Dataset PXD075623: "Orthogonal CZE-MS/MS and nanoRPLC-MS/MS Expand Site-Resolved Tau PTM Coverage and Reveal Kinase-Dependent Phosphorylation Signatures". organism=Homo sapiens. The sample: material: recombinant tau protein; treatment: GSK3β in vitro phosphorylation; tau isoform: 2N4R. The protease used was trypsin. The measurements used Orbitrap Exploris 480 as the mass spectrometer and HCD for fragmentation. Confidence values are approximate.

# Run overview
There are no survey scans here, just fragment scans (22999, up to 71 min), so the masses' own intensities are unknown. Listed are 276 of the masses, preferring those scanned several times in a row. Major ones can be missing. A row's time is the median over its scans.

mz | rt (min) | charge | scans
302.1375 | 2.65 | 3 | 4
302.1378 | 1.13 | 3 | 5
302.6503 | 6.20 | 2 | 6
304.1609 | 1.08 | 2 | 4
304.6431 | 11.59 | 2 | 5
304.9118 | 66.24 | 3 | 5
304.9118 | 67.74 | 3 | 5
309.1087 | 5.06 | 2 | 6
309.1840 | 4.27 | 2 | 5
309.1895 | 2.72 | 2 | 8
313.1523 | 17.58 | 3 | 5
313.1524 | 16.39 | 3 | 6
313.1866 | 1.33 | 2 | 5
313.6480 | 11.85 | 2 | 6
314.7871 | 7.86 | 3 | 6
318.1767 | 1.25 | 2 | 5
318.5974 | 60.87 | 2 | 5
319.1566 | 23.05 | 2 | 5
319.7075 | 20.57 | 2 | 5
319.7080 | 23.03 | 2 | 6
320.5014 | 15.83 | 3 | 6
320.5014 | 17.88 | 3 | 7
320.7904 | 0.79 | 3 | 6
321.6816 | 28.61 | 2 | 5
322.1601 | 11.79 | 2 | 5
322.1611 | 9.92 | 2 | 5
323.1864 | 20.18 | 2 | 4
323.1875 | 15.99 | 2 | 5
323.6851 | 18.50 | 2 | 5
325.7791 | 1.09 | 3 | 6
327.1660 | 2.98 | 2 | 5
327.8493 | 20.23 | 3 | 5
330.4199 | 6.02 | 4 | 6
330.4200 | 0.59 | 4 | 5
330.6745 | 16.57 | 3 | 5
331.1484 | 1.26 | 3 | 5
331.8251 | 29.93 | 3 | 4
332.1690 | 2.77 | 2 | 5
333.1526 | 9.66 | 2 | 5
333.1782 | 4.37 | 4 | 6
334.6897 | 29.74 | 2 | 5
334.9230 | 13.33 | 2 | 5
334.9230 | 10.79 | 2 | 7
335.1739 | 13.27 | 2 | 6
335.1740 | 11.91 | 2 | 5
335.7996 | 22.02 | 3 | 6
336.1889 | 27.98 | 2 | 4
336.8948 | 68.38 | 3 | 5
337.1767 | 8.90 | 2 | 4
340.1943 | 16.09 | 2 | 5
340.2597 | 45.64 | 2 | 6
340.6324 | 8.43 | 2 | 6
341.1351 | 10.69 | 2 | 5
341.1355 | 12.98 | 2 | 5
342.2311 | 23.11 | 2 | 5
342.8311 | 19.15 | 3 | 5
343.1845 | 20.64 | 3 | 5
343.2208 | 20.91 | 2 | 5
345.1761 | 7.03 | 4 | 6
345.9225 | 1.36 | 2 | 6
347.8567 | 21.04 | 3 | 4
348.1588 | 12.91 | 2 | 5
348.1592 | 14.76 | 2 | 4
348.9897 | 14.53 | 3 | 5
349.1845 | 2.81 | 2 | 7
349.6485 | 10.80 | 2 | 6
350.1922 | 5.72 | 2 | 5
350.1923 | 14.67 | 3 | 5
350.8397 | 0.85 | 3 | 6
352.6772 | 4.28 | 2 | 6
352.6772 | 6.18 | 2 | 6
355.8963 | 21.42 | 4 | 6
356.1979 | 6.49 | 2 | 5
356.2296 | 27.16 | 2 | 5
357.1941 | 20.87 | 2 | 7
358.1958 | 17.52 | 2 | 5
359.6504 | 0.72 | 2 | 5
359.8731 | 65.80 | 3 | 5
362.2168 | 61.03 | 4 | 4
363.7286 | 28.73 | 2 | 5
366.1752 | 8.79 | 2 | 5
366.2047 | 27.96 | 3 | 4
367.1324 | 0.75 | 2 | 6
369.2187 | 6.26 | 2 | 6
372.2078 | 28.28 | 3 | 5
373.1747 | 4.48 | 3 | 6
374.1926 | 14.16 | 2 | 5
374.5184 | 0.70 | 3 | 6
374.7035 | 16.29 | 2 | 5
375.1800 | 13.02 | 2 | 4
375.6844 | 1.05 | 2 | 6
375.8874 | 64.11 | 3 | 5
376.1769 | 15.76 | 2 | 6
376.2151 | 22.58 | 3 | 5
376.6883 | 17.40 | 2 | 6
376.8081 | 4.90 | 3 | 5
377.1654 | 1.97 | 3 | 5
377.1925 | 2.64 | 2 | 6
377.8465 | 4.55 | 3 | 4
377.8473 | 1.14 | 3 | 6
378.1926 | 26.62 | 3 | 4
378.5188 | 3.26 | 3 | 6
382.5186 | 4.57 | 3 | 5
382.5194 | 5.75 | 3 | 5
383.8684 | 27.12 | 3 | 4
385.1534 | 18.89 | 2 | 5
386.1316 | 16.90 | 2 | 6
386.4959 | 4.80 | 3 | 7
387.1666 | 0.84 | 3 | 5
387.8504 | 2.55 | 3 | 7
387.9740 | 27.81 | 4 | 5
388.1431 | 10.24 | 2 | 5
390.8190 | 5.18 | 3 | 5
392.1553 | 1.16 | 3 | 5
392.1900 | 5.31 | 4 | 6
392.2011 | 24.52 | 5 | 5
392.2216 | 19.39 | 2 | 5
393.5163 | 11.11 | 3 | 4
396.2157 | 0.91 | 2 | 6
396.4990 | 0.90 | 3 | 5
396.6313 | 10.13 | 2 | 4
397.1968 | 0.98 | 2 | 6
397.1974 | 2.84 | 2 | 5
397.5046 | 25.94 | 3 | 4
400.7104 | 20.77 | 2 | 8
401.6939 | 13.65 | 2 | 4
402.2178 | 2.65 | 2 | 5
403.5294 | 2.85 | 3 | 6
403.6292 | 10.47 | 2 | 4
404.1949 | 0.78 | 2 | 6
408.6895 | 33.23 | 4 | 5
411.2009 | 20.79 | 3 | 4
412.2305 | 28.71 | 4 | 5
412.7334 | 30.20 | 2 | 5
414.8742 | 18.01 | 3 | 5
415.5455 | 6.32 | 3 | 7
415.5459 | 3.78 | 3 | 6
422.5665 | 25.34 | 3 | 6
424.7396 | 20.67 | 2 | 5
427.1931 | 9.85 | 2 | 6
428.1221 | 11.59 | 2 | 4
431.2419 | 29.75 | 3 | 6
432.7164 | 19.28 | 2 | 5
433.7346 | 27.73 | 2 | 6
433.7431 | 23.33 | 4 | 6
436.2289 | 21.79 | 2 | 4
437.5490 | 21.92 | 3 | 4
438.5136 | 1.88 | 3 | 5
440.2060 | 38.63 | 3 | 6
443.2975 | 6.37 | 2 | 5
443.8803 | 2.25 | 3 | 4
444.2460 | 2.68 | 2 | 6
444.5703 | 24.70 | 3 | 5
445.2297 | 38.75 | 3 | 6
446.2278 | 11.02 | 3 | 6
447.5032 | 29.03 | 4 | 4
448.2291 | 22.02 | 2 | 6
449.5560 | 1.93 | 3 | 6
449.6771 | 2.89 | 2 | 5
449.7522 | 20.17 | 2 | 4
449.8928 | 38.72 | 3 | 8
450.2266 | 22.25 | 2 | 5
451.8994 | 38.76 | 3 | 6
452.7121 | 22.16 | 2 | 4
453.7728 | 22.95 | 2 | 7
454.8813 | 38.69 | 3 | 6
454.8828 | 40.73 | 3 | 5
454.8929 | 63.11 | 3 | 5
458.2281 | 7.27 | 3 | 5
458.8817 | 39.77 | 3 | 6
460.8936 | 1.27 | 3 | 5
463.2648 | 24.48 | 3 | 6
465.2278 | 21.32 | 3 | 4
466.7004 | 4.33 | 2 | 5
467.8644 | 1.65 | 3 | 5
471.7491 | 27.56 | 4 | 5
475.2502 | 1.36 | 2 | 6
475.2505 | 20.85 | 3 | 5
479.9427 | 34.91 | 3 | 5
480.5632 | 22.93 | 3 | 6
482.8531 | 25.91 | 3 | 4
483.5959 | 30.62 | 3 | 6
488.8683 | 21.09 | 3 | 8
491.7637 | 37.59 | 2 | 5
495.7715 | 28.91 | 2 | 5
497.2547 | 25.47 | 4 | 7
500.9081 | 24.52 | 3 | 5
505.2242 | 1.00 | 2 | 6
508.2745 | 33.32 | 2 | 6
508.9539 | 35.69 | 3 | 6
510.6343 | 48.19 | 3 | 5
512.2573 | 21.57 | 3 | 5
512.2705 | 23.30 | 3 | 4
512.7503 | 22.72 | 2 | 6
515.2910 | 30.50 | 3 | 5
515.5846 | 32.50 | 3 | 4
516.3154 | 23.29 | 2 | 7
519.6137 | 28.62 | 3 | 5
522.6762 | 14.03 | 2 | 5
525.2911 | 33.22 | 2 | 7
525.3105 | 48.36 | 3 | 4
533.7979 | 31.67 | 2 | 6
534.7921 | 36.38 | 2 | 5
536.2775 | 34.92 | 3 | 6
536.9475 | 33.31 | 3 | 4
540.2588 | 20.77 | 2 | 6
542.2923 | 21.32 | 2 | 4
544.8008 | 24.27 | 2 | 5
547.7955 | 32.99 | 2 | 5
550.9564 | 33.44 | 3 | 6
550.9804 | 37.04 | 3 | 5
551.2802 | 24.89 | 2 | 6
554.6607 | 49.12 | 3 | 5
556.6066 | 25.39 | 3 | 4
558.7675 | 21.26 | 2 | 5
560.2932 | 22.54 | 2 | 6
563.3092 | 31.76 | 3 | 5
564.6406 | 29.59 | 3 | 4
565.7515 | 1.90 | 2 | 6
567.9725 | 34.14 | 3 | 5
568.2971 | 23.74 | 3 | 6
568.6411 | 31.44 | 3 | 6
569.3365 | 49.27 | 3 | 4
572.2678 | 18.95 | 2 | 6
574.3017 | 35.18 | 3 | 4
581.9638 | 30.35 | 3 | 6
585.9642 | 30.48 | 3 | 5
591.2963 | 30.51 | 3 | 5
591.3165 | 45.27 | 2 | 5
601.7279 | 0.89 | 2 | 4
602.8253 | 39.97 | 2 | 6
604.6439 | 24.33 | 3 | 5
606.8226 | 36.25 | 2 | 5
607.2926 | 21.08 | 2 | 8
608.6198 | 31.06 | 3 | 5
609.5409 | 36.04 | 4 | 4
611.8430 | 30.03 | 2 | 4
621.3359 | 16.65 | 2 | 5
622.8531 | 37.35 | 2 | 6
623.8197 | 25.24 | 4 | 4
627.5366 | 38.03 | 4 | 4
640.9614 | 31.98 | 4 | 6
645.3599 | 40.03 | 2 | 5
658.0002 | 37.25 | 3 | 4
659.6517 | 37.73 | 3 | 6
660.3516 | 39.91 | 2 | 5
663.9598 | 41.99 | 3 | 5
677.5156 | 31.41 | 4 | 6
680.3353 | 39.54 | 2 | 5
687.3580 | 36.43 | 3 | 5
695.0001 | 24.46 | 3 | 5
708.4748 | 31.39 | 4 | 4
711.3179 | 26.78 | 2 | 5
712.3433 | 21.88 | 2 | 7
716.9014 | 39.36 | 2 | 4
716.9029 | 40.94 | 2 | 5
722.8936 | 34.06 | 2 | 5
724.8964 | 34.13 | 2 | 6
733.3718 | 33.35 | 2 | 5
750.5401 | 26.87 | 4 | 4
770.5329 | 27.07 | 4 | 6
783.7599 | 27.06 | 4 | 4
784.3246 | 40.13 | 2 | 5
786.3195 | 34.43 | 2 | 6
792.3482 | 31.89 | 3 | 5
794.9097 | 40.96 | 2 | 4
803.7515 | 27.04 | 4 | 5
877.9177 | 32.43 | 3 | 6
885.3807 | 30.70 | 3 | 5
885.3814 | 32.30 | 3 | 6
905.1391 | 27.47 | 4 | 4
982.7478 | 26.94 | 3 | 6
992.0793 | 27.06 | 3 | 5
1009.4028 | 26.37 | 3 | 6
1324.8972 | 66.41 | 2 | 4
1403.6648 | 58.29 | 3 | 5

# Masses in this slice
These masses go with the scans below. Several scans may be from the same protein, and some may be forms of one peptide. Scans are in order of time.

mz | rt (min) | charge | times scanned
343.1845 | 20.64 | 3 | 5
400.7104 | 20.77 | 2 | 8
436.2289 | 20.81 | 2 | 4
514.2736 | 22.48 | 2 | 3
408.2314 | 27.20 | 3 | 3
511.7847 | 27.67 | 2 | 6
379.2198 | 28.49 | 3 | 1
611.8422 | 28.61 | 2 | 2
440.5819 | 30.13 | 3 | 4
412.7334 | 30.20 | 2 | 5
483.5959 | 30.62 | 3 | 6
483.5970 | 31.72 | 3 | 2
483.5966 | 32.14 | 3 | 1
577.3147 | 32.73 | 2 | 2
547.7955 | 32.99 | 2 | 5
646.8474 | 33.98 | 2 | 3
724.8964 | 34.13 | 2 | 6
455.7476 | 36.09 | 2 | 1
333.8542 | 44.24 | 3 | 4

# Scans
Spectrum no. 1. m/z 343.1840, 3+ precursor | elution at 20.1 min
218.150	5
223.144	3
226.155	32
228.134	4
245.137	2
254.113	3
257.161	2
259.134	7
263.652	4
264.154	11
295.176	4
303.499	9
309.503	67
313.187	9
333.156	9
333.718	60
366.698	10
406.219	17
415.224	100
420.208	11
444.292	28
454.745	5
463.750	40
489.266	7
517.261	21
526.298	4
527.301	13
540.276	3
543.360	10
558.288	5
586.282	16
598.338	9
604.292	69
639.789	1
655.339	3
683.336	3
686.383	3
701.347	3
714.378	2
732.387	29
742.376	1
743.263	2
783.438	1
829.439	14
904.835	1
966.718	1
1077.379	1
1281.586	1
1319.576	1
Annotated peaks: 218.15 = y2, 420.21 = y4, 517.26 = y5, 259.13 = y5^2, 604.29 = y6, 732.39 = y7, 366.70 = y7^2, 829.44 = y8, 415.22 = y8^2, 463.75 = y9^2, 309.50 = y9^3, 586.28 = y6-18, 714.38 = y7-18, 406.22 = y8-18^2, 454.75 = y9-18^2, 226.16 = int(PK), 295.18 = int(PKS-18), 313.19 = int(PKS)
Candidates:
1. TPPKSPS[Formyl]SAK, probability 45%
2. TPPKSPSS[Formyl]AK, probability 45%
The doubt is over which residue is modified.
Protein: Microtubule-associated protein tau (MAPT, P10636)

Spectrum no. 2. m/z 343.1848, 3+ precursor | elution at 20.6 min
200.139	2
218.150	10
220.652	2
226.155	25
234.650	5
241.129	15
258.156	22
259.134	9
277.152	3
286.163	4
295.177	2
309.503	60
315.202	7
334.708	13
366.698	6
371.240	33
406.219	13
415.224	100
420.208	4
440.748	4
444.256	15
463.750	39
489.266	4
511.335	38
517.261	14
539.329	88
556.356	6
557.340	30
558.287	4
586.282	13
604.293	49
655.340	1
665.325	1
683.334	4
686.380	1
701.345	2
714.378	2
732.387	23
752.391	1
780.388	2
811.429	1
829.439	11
Annotated peaks: 218.15 = y2, 420.21 = y4, 517.26 = y5, 259.13 = y5^2, 604.29 = y6, 732.39 = y7, 366.70 = y7^2, 829.44 = y8, 415.22 = y8^2, 277.15 = y8^3, 463.75 = y9^2, 309.50 = y9^3, 200.14 = y2-18, 586.28 = y6-18, 714.38 = y7-18, 811.43 = y8-18, 406.22 = y8-18^2, 226.16 = int(PK)
Candidates:
1. TPPKSPS[Formyl]SAK, probability 45%
2. TPPKSPSS[Formyl]AK, probability 40%
The doubt is over which residue is modified.
Protein: Microtubule-associated protein tau (MAPT, P10636)

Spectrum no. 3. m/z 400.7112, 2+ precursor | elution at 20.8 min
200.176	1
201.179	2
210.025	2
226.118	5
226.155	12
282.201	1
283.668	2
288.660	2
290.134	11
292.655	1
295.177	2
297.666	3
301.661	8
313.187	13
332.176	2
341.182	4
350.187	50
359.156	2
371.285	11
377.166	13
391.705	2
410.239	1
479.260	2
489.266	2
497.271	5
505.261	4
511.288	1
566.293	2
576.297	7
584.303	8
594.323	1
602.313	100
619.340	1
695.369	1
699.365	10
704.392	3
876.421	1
Annotated peaks: 290.13 = y3, 377.17 = y4, 505.26 = y5, 602.31 = y6, 301.66 = y6^2, 699.37 = y7, 350.19 = y7^2, 511.29 = b5, 695.37 = b7, 359.16 = y4-18, 584.30 = y6-18, 292.66 = y6-18^2, 341.18 = y7-18^2, 391.71 = p-18^2, 226.16 = int(PK), 295.18 = int(PKS-18), 313.19 = int(PKS), 410.24 = int(PPKS), 497.27 = int(PKSPS), 594.32 = int(PPKSPS)
Candidates:
1. TPPKSPSS, probability 99%
Protein: Microtubule-associated protein tau (MAPT, P10636)

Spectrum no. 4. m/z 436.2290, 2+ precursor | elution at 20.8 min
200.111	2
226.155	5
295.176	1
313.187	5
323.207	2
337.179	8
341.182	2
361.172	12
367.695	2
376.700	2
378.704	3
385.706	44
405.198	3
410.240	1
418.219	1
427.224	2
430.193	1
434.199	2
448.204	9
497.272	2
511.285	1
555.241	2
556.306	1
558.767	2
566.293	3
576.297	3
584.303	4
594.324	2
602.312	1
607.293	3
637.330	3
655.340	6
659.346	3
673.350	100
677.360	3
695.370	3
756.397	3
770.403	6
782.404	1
Relative to scan 3, the neutral mass is about 71.04 Da heavier. Shared peaks include that scan's b5 and b7. Shifted by that mass, divided by the ion's charge: that scan's y3 to 361.17 (y4 here), y4 to 448.20 (y5 here), y5 to 576.30 (y6 here), y6 to 673.35 (y7 here), y6^2 to 337.18 (y7^2 here).
Annotated peaks: 361.17 = y4, 448.20 = y5, 576.30 = y6, 673.35 = y7, 337.18 = y7^2, 770.40 = y8, 385.71 = y8^2, 511.29 = b5, 695.37 = b7, 782.40 = b8, 430.19 = y5-18, 655.34 = y7-18, 376.70 = y8-18^2, 677.36 = b7-18, 427.22 = p-18^2, 226.16 = int(PK), 295.18 = int(PKS-18), 313.19 = int(PKS), 323.21 = int(PPK), 410.24 = int(PPKS), 497.27 = int(PKSPS), 584.30 = int(PKSPSS), 594.32 = int(PPKSPS)
Candidates:
1. TPPKSPSSA, probability 99%
Protein: Microtubule-associated protein tau (MAPT, P10636)

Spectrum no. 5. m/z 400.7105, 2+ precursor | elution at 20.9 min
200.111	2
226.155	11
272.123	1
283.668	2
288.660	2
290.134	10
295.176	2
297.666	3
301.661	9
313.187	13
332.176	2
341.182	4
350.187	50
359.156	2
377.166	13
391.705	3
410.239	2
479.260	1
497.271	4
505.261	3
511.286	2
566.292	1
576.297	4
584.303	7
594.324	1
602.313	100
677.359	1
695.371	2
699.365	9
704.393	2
Same precursor as scan 3 and at about the same time. The peaks in common include that scan's b7, y3, y4, y5, y6, y6^2, y7 and y7^2.
Annotated peaks: 290.13 = y3, 377.17 = y4, 505.26 = y5, 602.31 = y6, 301.66 = y6^2, 699.37 = y7, 350.19 = y7^2, 511.29 = b5, 695.37 = b7, 272.12 = y3-18, 359.16 = y4-18, 584.30 = y6-18, 341.18 = y7-18^2, 677.36 = b7-18, 391.71 = p-18^2, 226.16 = int(PK), 295.18 = int(PKS-18), 313.19 = int(PKS), 410.24 = int(PPKS), 497.27 = int(PKSPS), 594.32 = int(PPKSPS)
Candidates:
1. TPPKSPSS, probability 99%
Protein: Microtubule-associated protein tau (MAPT, P10636)

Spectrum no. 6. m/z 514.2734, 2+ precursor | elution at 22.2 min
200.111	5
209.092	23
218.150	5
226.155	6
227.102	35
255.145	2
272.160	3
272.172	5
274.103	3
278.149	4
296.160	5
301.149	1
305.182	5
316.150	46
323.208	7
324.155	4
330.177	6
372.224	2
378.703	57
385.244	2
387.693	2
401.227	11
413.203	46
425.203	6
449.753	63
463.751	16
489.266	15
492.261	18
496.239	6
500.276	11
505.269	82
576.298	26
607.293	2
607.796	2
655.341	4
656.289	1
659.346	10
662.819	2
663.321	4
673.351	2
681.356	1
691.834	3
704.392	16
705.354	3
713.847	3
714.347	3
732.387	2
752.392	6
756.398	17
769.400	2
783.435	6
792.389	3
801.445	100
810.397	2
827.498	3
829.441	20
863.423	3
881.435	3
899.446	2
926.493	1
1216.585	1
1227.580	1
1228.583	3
Annotated peaks: 218.15 = y2, 305.18 = y3, 489.27 = y5, 576.30 = y6, 704.39 = y7, 801.45 = y8, 401.23 = y8^2, 449.75 = y9^2, 227.10 = b2, 324.16 = b3, 810.40 = b8, 881.44 = b9, 783.44 = y8-18, 209.09 = b2-18, 705.35 = b7-18, 792.39 = b8-18, 863.42 = b9-18, 296.16 = a3, 505.27 = p-18^2, 226.16 = int(PK), 323.21 = int(PPK)
Candidates:
1. T[Formyl]PPKSPSSAK, probability 65%
2. [Formyl]-TPPKSPSSAK, probability 5%
The doubt is over which residue is modified.
Protein: Microtubule-associated protein tau (MAPT, P10636), if the peptide is right

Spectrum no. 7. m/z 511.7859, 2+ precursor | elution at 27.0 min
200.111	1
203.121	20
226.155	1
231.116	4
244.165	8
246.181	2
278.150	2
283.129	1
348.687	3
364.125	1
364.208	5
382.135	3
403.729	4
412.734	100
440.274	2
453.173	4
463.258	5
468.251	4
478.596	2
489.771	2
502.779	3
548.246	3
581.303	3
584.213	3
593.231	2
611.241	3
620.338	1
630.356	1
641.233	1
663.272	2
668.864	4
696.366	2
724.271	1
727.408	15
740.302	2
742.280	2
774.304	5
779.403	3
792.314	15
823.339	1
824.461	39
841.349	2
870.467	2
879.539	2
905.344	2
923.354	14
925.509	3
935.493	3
Annotated peaks: 244.17 = y2, 630.36 = y5, 727.41 = y6, 364.21 = y6^2, 824.46 = y7, 412.73 = y7^2, 925.51 = y8, 463.26 = y8^2, 779.40 = b7, 226.16 = y2-18, 403.73 = y7-18^2, 278.15 = b3-18, 502.78 = p-18^2, 581.30 = int(PPTRE)
Candidates:
1. PTPPTREPK, probability 99%
Protein: Microtubule-associated protein tau (MAPT, P10636)

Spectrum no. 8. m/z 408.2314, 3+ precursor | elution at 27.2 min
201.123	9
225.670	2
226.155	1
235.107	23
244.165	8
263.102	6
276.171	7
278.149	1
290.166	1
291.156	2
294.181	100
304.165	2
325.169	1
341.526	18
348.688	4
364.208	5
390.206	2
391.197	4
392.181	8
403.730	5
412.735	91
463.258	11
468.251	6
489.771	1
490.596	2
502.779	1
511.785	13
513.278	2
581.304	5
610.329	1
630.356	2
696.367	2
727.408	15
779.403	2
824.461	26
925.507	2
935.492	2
Relative to scan 7, the neutral mass is about 200.12 Da heavier. The peaks in common include scan 7's y2, y5, y6, y6^2, y7, y7^2, y8 and y8^2.
Annotated peaks: 244.17 = y2, 630.36 = y5, 727.41 = y6, 364.21 = y6^2, 824.46 = y7, 412.74 = y7^2, 925.51 = y8, 463.26 = y8^2, 511.79 = y9^2, 341.53 = y9^3, 201.12 = b2, 226.16 = y2-18, 403.73 = y7-18^2, 502.78 = y9-18^2, 581.30 = int(PPTRE)
Candidates:
1. SLPTPPTREPK, probability 99%
Protein: Microtubule-associated protein tau (MAPT, P10636)

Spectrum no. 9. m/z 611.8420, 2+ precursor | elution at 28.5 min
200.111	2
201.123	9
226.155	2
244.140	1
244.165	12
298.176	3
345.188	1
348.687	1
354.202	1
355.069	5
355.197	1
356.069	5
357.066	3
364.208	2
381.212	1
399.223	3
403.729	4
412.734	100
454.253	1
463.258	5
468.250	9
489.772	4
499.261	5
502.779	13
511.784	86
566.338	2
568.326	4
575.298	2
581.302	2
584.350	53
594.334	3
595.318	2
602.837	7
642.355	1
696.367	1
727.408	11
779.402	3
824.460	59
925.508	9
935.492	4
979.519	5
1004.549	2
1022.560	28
The same neutral mass as scan 8, in a different charge state. Recurring here: scan 8's y2, y6, y6^2, y7, y7^2, y8, y8^2 and y9^2.
Annotated peaks: 244.17 = y2, 727.41 = y6, 364.21 = y6^2, 824.46 = y7, 412.73 = y7^2, 925.51 = y8, 463.26 = y8^2, 1022.56 = y9, 511.78 = y9^2, 568.33 = y10^2, 201.12 = b2, 298.18 = b3, 399.22 = b4, 979.52 = b9, 226.16 = y2-18, 355.20 = y3-18, 403.73 = y7-18^2, 454.25 = y8-18^2, 1004.55 = y9-18, 502.78 = y9-18^2, 381.21 = b4-18, 602.84 = p-18^2, 581.30 = int(PPTRE)
Candidates:
1. SLPTPPTREPK, probability 99%
Protein: Microtubule-associated protein tau (MAPT, P10636)

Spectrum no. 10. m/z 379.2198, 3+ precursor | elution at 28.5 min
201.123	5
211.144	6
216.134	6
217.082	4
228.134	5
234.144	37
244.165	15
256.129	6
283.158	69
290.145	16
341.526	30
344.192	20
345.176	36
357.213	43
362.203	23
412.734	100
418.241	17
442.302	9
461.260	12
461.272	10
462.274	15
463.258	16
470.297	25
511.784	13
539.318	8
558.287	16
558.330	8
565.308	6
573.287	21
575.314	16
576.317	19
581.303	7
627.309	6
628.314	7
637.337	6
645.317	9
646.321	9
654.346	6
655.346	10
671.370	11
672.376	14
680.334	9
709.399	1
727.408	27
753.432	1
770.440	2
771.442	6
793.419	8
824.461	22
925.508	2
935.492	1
Compared with scan 9, the neutral mass is about 87.03 Da lighter. Recurring here: scan 9's y2, y6, y7, y7^2, y8, y8^2 and y9^2. Shifted by that mass: scan 9's b3 to 211.14 (b2 here).
Annotated peaks: 244.17 = y2, 727.41 = y6, 824.46 = y7, 412.73 = y7^2, 925.51 = y8, 463.26 = y8^2, 511.78 = y9^2, 341.53 = y9^3, 211.14 = b2, 709.40 = y6-18, 581.30 = int(PPTRE)
Candidates:
1. LPTPPTREPK, probability 99%
Protein: Microtubule-associated protein tau (MAPT, P10636)

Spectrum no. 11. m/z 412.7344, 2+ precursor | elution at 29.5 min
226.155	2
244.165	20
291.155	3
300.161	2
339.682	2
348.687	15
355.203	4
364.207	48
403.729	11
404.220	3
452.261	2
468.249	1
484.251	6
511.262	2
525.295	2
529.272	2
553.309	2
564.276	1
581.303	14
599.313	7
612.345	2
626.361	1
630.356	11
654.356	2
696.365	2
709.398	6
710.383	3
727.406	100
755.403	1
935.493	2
Against scan 7, this peptide measures about 198.10 Da lighter. The peaks in common include that scan's y2, y5, y6 and y6^2. Shifted by that mass: that scan's b7 to 581.30 (b5 here).
Annotated peaks: 244.17 = y2, 630.36 = y5, 727.41 = y6, 364.21 = y6^2, 452.26 = b4, 581.30 = b5, 291.16 = b5^2, 339.68 = b6^2, 226.16 = y2-18, 612.35 = y5-18, 709.40 = y6-18, 710.38 = y6-17, 564.28 = b5-17, 553.31 = a5, 403.73 = p-18^2, 404.22 = p-17^2, 484.25 = int(PTRE)
Candidates:
1. PPTREPK, probability 99%
Protein: Microtubule-associated protein tau (MAPT, P10636)

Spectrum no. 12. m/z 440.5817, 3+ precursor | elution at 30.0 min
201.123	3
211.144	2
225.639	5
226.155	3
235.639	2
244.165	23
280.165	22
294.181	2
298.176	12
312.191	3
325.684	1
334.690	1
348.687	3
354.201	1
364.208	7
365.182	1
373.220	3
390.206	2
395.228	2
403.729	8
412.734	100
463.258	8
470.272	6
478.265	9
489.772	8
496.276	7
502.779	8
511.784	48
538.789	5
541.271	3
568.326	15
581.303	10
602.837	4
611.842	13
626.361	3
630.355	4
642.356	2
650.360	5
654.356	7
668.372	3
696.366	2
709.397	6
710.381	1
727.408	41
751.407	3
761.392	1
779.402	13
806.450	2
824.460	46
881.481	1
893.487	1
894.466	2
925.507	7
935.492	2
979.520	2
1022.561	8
Compared with scan 8, this peptide measures about 97.05 Da heavier. Recurring here: scan 8's y5, y6, y6^2, y7, y7^2, y8, y8^2 and y9^2. Shifted by that mass: that scan's b2 to 298.18 (b3 here).
Annotated peaks: 244.17 = y2, 630.36 = y5, 727.41 = y6, 364.21 = y6^2, 824.46 = y7, 412.73 = y7^2, 925.51 = y8, 463.26 = y8^2, 1022.56 = y9, 511.78 = y9^2, 568.33 = y10^2, 611.84 = y11^2, 298.18 = b3, 395.23 = b4, 496.28 = b5, 538.79 = b10^2, 226.16 = y2-18, 709.40 = y6-18, 710.38 = y6-17, 806.45 = y7-18, 403.73 = y7-18^2, 502.78 = y9-18^2, 602.84 = y11-18^2, 280.17 = b3-18, 478.27 = b5-18, 201.12 = int(SL), 211.14 = int(LP), 294.18 = int(LPT-18), 312.19 = int(LPT), 581.30 = int(PPTRE), 650.36 = int(PTPPTR)
Candidates:
1. PSLPTPPTREPK, probability 99%
Protein: Microtubule-associated protein tau (MAPT, P10636)

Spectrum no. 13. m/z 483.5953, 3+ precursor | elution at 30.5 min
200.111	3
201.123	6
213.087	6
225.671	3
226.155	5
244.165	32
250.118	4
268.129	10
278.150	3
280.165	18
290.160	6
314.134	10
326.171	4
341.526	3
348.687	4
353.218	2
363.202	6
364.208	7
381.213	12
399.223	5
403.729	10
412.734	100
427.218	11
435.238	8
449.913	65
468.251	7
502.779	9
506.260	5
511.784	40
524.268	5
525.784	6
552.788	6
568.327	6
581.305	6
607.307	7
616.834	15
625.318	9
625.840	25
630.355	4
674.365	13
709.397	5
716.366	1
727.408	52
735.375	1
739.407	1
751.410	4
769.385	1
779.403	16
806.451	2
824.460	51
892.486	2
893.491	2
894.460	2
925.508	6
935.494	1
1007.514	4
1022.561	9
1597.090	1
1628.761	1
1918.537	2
Against scan 12, this peptide measures about 129.04 Da heavier. Shared peaks include that scan's y6, y6^2, y7, y7^2, y8, y9, y9^2 and y10^2. Shifted by that mass: that scan's b3 to 427.22 (b4 here), b4 to 524.27 (b5 here), b5 to 625.32 (b6 here).
Annotated peaks: 244.17 = y2, 630.36 = y5, 727.41 = y6, 364.21 = y6^2, 824.46 = y7, 412.73 = y7^2, 925.51 = y8, 1022.56 = y9, 511.78 = y9^2, 568.33 = y10^2, 625.84 = y11^2, 674.37 = y12^2, 449.91 = y12^3, 314.13 = b3, 427.22 = b4, 524.27 = b5, 625.32 = b6, 226.16 = y2-18, 709.40 = y6-18, 806.45 = y7-18, 403.73 = y7-18^2, 502.78 = y9-18^2, 616.83 = y11-18^2, 506.26 = b5-18, 607.31 = b6-18, 399.22 = a4, 213.09 = int(PS[Formyl]), 326.17 = int(PS[Formyl]L), 581.31 = int(PPTRE)
Candidates:
1. TPS[Formyl]LPTPPTREPK, probability 90%
Protein: Microtubule-associated protein tau (MAPT, P10636)

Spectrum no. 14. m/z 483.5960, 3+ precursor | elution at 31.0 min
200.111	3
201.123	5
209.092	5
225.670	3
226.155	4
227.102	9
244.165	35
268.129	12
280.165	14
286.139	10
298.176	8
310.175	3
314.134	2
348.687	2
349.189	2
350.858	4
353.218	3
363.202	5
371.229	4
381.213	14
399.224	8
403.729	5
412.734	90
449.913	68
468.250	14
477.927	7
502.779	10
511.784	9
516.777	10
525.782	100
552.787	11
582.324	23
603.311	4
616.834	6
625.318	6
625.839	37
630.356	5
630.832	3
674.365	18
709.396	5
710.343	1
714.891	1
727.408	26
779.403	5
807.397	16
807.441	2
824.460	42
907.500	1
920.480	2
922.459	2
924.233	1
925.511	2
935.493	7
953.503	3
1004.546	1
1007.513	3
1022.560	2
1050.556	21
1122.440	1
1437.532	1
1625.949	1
Same precursor as scan 13. A modification may sit on another residue here, which would move the fragments between the two sites. Recurring here: scan 13's y2, y5, y6, y7, y7^2, y11^2, y12^2 and y12^3.
Annotated peaks: 244.17 = y2, 630.36 = y5, 727.41 = y6, 824.46 = y7, 412.73 = y7^2, 953.50 = y8, 1050.56 = y9, 525.78 = y9^2, 582.32 = y10^2, 625.84 = y11^2, 674.37 = y12^2, 449.91 = y12^3, 286.14 = b3, 399.22 = b4, 625.32 = b6, 603.31 = b11^2, 226.16 = y2-18, 709.40 = y6-18, 807.44 = y7-17, 403.73 = y7-18^2, 935.49 = y8-18, 468.25 = y8-18^2, 516.78 = y9-18^2, 616.83 = y11-18^2, 268.13 = b3-18, 381.21 = b4-18, 371.23 = a4, 201.12 = int(SL), 209.09 = int(PT[Formyl]-18), 227.10 = int(PT[Formyl]), 280.17 = int(PSL-18), 298.18 = int(PSL)
Candidates:
1. TPSLPT[Formyl]PPTREPK, probability 90%
Protein: Microtubule-associated protein tau (MAPT, P10636)

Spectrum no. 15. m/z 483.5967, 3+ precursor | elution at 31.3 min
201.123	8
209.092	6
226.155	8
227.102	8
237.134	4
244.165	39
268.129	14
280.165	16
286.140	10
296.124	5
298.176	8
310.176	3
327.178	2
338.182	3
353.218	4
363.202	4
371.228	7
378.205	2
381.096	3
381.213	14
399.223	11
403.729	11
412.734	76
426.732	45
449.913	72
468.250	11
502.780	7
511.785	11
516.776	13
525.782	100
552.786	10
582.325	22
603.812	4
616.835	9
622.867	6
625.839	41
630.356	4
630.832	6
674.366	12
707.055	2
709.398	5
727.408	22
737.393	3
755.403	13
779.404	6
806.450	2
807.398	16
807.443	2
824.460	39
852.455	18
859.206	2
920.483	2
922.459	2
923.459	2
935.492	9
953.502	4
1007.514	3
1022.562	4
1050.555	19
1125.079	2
The same precursor as scan 14 and at about the same time. The peaks in common include that scan's y7^2, y8, y9, y9^2, y10^2, y11^2, y12^2 and y12^3.
Annotated peaks: 244.17 = y2, 630.36 = y5, 727.41 = y6, 824.46 = y7, 412.73 = y7^2, 953.50 = y8, 1050.56 = y9, 525.78 = y9^2, 582.33 = y10^2, 625.84 = y11^2, 674.37 = y12^2, 449.91 = y12^3, 286.14 = b3, 399.22 = b4, 226.16 = y2-18, 709.40 = y6-18, 806.45 = y7-18, 403.73 = y7-18^2, 935.49 = y8-18, 468.25 = y8-18^2, 516.78 = y9-18^2, 616.84 = y11-18^2, 268.13 = b3-18, 381.21 = b4-18, 371.23 = a4, 201.12 = int(SL), 209.09 = int(PT[Formyl]-18), 227.10 = int(PT[Formyl]), 280.17 = int(PSL-18), 298.18 = int(PSL)
Candidates:
1. TPSLPT[Formyl]PPTREPK, probability 85%
Protein: Microtubule-associated protein tau (MAPT, P10636)

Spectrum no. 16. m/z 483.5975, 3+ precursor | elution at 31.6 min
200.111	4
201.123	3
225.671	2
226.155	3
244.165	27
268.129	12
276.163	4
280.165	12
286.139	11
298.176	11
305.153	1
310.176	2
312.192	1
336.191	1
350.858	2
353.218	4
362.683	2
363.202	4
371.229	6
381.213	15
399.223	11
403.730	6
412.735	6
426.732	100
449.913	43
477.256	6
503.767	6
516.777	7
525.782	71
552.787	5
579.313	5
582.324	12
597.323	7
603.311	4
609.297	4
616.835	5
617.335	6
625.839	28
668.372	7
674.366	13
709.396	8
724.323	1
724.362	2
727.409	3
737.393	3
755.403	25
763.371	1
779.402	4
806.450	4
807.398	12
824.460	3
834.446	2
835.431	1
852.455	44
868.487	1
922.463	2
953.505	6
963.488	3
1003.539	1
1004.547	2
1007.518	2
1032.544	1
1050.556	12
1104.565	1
The same precursor as scan 15 and at about the same time. A modification may sit on another residue here, which would move the fragments between the two sites. Shared peaks include that scan's y2, y8, y9, y9^2, y10^2, y11^2, y12^2 and y12^3.
Annotated peaks: 244.17 = y2, 755.40 = y6, 852.46 = y7, 426.73 = y7^2, 953.51 = y8, 477.26 = y8^2, 1050.56 = y9, 525.78 = y9^2, 582.32 = y10^2, 625.84 = y11^2, 674.37 = y12^2, 449.91 = y12^3, 286.14 = b3, 399.22 = b4, 597.32 = b6, 603.31 = b11^2, 226.16 = y2-18, 737.39 = y6-18, 834.45 = y7-18, 835.43 = y7-17, 1032.54 = y9-18, 516.78 = y9-18^2, 616.84 = y11-18^2, 268.13 = b3-18, 381.21 = b4-18, 579.31 = b6-18, 371.23 = a4, 201.12 = int(SL), 280.17 = int(PSL-18), 298.18 = int(PSL), 312.19 = int(LPT), 609.30 = int(PPT[Formyl]RE), 617.34 = y11-18^2 13C
Candidates:
1. TPSLPTPPT[Formyl]REPK, probability 85%
Protein: Microtubule-associated protein tau (MAPT, P10636)

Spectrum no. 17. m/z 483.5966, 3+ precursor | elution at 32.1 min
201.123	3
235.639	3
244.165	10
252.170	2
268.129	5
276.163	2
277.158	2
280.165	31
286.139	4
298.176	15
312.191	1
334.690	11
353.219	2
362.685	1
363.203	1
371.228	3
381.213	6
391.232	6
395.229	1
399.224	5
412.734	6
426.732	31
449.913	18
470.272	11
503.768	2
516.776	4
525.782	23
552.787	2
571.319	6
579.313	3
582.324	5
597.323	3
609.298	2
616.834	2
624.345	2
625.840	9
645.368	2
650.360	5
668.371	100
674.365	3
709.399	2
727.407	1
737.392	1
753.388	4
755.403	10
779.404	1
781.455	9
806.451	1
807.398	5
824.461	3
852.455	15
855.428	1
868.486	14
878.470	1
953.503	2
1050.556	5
Same precursor as scan 15. A modification may sit on another residue here, which would move the fragments between the two sites. The peaks in common include scan 15's y2, y8, y9, y9^2, y10^2, y11^2, y12^2 and y12^3.
Annotated peaks: 244.17 = y2, 755.40 = y6, 852.46 = y7, 426.73 = y7^2, 953.50 = y8, 1050.56 = y9, 525.78 = y9^2, 582.32 = y10^2, 625.84 = y11^2, 674.37 = y12^2, 449.91 = y12^3, 286.14 = b3, 399.22 = b4, 597.32 = b6, 737.39 = y6-18, 516.78 = y9-18^2, 616.83 = y11-18^2, 268.13 = b3-18, 381.21 = b4-18, 579.31 = b6-18, 371.23 = a4, 280.17 = int(PSL-18), 298.18 = int(PSL), 312.19 = int(LPT), 395.23 = int(PSLP), 609.30 = int(PPT[Formyl]RE)
Candidates:
1. TPSLPTPPT[Formyl]REPK, probability 85%
Protein: Microtubule-associated protein tau (MAPT, P10636)

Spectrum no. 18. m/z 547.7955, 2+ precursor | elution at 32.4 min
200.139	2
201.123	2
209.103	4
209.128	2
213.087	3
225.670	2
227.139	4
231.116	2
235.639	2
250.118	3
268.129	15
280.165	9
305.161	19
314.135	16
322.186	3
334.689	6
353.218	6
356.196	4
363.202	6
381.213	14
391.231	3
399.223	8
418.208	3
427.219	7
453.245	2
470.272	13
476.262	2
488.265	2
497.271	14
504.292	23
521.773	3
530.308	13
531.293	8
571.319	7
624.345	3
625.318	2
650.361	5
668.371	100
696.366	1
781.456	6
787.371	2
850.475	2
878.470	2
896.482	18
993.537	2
Against scan 13, this peptide measures about 354.19 Da lighter. The peaks in common include that scan's b3, b4 and b6. Moved by the same mass, divided by the ion's charge: that scan's y7 to 470.27 (y4 here), y8 to 571.32 (y5 here), y9 to 668.37 (y6 here), y9^2 to 334.69 (y6^2 here), y10^2 to 391.23 (y7^2 here).
Annotated peaks: 470.27 = y4, 571.32 = y5, 668.37 = y6, 334.69 = y6^2, 781.46 = y7, 391.23 = y7^2, 896.48 = y8, 993.54 = y9, 497.27 = y9^2, 314.14 = b3, 427.22 = b4, 625.32 = b6, 356.20 = y3-17, 453.25 = y4-17, 650.36 = y6-18, 878.47 = y8-18, 488.27 = y9-18^2, 399.22 = a4, 213.09 = int(PS[Formyl])
Candidates:
1. TPS[Formyl]LPTPPTR, probability 90%
Protein: Microtubule-associated protein tau (MAPT, P10636)

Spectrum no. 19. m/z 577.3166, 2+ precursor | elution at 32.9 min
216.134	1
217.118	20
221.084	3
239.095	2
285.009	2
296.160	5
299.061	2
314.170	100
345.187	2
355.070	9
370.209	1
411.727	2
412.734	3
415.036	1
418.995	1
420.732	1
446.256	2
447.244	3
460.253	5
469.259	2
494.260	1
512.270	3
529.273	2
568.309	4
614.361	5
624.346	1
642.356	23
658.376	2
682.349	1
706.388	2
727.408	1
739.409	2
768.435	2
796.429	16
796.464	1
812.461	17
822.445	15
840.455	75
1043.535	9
Annotated peaks: 217.12 = y2, 314.17 = y3, 512.27 = y5, 345.19 = b3, 529.27 = b5, 642.36 = b6, 739.41 = b7, 370.21 = b7^2, 840.46 = b8, 420.73 = b8^2, 469.26 = b9^2, 296.16 = y3-18, 494.26 = y5-18, 624.35 = b6-18, 822.45 = b8-18, 411.73 = b8-18^2, 460.25 = b9-18^2, 614.36 = a6, 812.46 = a8, 568.31 = p-18^2
Candidates:
1. SRTPSLPTPPT, probability 99%
Protein: Microtubule-associated protein tau (MAPT, P10636)

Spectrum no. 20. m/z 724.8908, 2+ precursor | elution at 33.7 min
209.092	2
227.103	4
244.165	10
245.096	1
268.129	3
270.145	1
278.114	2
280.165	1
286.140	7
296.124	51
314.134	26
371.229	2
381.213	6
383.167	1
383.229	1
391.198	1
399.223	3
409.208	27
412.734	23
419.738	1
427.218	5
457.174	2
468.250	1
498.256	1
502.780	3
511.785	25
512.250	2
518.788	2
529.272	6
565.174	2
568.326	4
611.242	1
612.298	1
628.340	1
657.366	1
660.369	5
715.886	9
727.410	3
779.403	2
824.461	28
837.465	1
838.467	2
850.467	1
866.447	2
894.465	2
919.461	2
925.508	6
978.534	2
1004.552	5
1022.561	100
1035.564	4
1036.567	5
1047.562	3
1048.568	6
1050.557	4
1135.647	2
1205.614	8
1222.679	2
Same neutral mass as scan 14, in a different charge state, but 3 min later. A modification may sit on another residue here, which would move the fragments between the two sites. The peaks in common include scan 14's y2, y6, y7 and y7^2.
Annotated peaks: 244.17 = y2, 727.41 = y6, 824.46 = y7, 412.73 = y7^2, 925.51 = y8, 1022.56 = y9, 511.79 = y9^2, 1135.65 = y10, 568.33 = y10^2, 1222.68 = y11, 660.37 = y12^2, 227.10 = b2, 314.13 = b3, 427.22 = b4, 1205.61 = b11, 1004.55 = y9-18, 502.78 = y9-18^2, 209.09 = b2-18, 296.12 = b3-18, 409.21 = b4-18, 286.14 = a3, 399.22 = a4, 715.89 = p-18^2
Candidates:
1. [Formyl]-TPSLPTPPTREPK, probability 75%
2. T[Formyl]PSLPTPPTREPK, probability 10%
The doubt is over which residue is modified.
Protein: Microtubule-associated protein tau (MAPT, P10636)

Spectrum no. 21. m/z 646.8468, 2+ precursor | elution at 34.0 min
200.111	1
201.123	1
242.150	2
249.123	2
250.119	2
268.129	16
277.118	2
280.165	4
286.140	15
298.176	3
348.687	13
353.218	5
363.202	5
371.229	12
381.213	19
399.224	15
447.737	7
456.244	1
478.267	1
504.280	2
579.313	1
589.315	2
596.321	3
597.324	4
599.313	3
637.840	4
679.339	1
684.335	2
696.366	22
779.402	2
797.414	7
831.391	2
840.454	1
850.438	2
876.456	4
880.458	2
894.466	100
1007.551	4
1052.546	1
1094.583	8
Relative to scan 14, this peptide measures about 156.09 Da lighter. Recurring here: that scan's b3 and b4. Shifted by that mass, divided by the ion's charge: that scan's y8 to 797.41 (y7 here), y9 to 894.47 (y8 here), y9^2 to 447.74 (y8^2 here), y10^2 to 504.28 (y9^2 here), y12^2 to 596.32 (y11^2 here).
Annotated peaks: 599.31 = y5, 696.37 = y6, 348.69 = y6^2, 797.41 = y7, 894.47 = y8, 447.74 = y8^2, 1007.55 = y9, 504.28 = y9^2, 1094.58 = y10, 596.32 = y11^2, 286.14 = b3, 399.22 = b4, 597.32 = b6, 589.32 = b11^2, 679.34 = y6-17, 779.40 = y7-18, 876.46 = y8-18, 268.13 = b3-18, 381.21 = b4-18, 478.27 = b5-18, 579.31 = b6-18, 371.23 = a4, 637.84 = p-18^2, 201.12 = int(SL), 280.17 = int(PSL-18), 298.18 = int(PSL)
Candidates:
1. TPSLPTPPTREP, probability 99%
Protein: Microtubule-associated protein tau (MAPT, P10636)

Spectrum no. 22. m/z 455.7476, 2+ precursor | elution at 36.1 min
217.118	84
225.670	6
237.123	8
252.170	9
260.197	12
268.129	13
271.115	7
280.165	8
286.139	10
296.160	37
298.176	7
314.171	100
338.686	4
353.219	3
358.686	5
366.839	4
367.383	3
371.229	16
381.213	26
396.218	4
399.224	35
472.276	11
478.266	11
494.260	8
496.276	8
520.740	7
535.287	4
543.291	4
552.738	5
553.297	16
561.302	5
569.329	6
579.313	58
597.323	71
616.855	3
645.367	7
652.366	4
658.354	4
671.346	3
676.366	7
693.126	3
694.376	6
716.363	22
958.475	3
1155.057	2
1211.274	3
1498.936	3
Against scan 19, the neutral mass is about 243.14 Da lighter. Shared peaks include that scan's y2 and y3. Shifted by that mass: scan 19's b5 to 286.14 (b3 here), b6 to 399.22 (b4 here), b7 to 496.28 (b5 here), b8 to 597.32 (b6 here).
Annotated peaks: 217.12 = y2, 314.17 = y3, 286.14 = b3, 399.22 = b4, 496.28 = b5, 597.32 = b6, 694.38 = b7, 296.16 = y3-18, 494.26 = y5-18, 268.13 = b3-18, 381.21 = b4-18, 478.27 = b5-18, 579.31 = b6-18, 676.37 = b7-18, 371.23 = a4, 569.33 = a6, 280.17 = int(PSL-18), 298.18 = int(PSL)
Candidates:
1. TPSLPTPPT, probability 95%
Protein: Microtubule-associated protein tau (MAPT, P10636)

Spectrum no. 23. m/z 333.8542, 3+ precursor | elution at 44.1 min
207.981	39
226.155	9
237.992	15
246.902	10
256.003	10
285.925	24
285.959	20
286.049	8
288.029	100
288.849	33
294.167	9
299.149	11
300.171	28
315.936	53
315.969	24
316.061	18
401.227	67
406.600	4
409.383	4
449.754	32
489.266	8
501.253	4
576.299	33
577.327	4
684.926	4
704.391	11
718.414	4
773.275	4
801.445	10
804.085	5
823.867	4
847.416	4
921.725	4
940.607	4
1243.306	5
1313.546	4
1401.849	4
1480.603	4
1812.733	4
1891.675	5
Compared with scan 4, the neutral mass is about 128.10 Da heavier. Shifted by that mass, divided by the ion's charge: that scan's y4 to 489.27 (y5 here), y5 to 576.30 (y6 here), y6 to 704.39 (y7 here), y7 to 801.45 (y8 here), y7^2 to 401.23 (y8^2 here).
Annotated peaks: 489.27 = y5, 576.30 = y6, 704.39 = y7, 801.45 = y8, 401.23 = y8^2, 449.75 = y9^2, 300.17 = y9^3
Candidates:
1. TPPKSPSSAK, probability 99%
Protein: Microtubule-associated protein tau (MAPT, P10636)

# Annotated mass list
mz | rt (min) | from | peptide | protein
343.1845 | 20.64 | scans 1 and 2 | TPPKSPS[Formyl]SAK (site uncertain) | MAPT
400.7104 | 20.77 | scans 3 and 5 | TPPKSPSS | MAPT
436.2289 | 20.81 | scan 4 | TPPKSPSSA | MAPT
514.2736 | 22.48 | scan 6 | T[Formyl]PPKSPSSAK (uncertain) | MAPT, if the peptide is right
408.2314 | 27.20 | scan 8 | SLPTPPTREPK | MAPT
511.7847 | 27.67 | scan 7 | PTPPTREPK | MAPT
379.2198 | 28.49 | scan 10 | LPTPPTREPK | MAPT
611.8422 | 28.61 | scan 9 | SLPTPPTREPK | MAPT
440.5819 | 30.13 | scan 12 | PSLPTPPTREPK | MAPT
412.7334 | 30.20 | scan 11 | PPTREPK | MAPT
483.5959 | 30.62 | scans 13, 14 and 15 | TPS[Formyl]LPTPPTREPK | MAPT
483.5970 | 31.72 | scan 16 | TPSLPTPPT[Formyl]REPK | MAPT
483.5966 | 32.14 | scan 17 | TPSLPTPPT[Formyl]REPK | MAPT
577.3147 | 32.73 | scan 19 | SRTPSLPTPPT | MAPT
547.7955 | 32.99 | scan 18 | TPS[Formyl]LPTPPTR | MAPT
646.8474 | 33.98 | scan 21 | TPSLPTPPTREP | MAPT
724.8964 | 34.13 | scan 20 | [Formyl]-TPSLPTPPTREPK (site uncertain) | MAPT
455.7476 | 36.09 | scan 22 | TPSLPTPPT | MAPT
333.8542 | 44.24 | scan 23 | TPPKSPSSAK | MAPT

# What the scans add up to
- Scans 1, 2, 3, 4, 5, 7, 8, 9, 10, 11, 12, 13, 14, 15, 16, 17, 18, 19, 20, 21, 22 and 23: 13 peptides of Microtubule-associated protein tau (MAPT, P10636). These scans cover residues 527-541 and 548-557 of its 758 residues. Scan 6 may belong here too.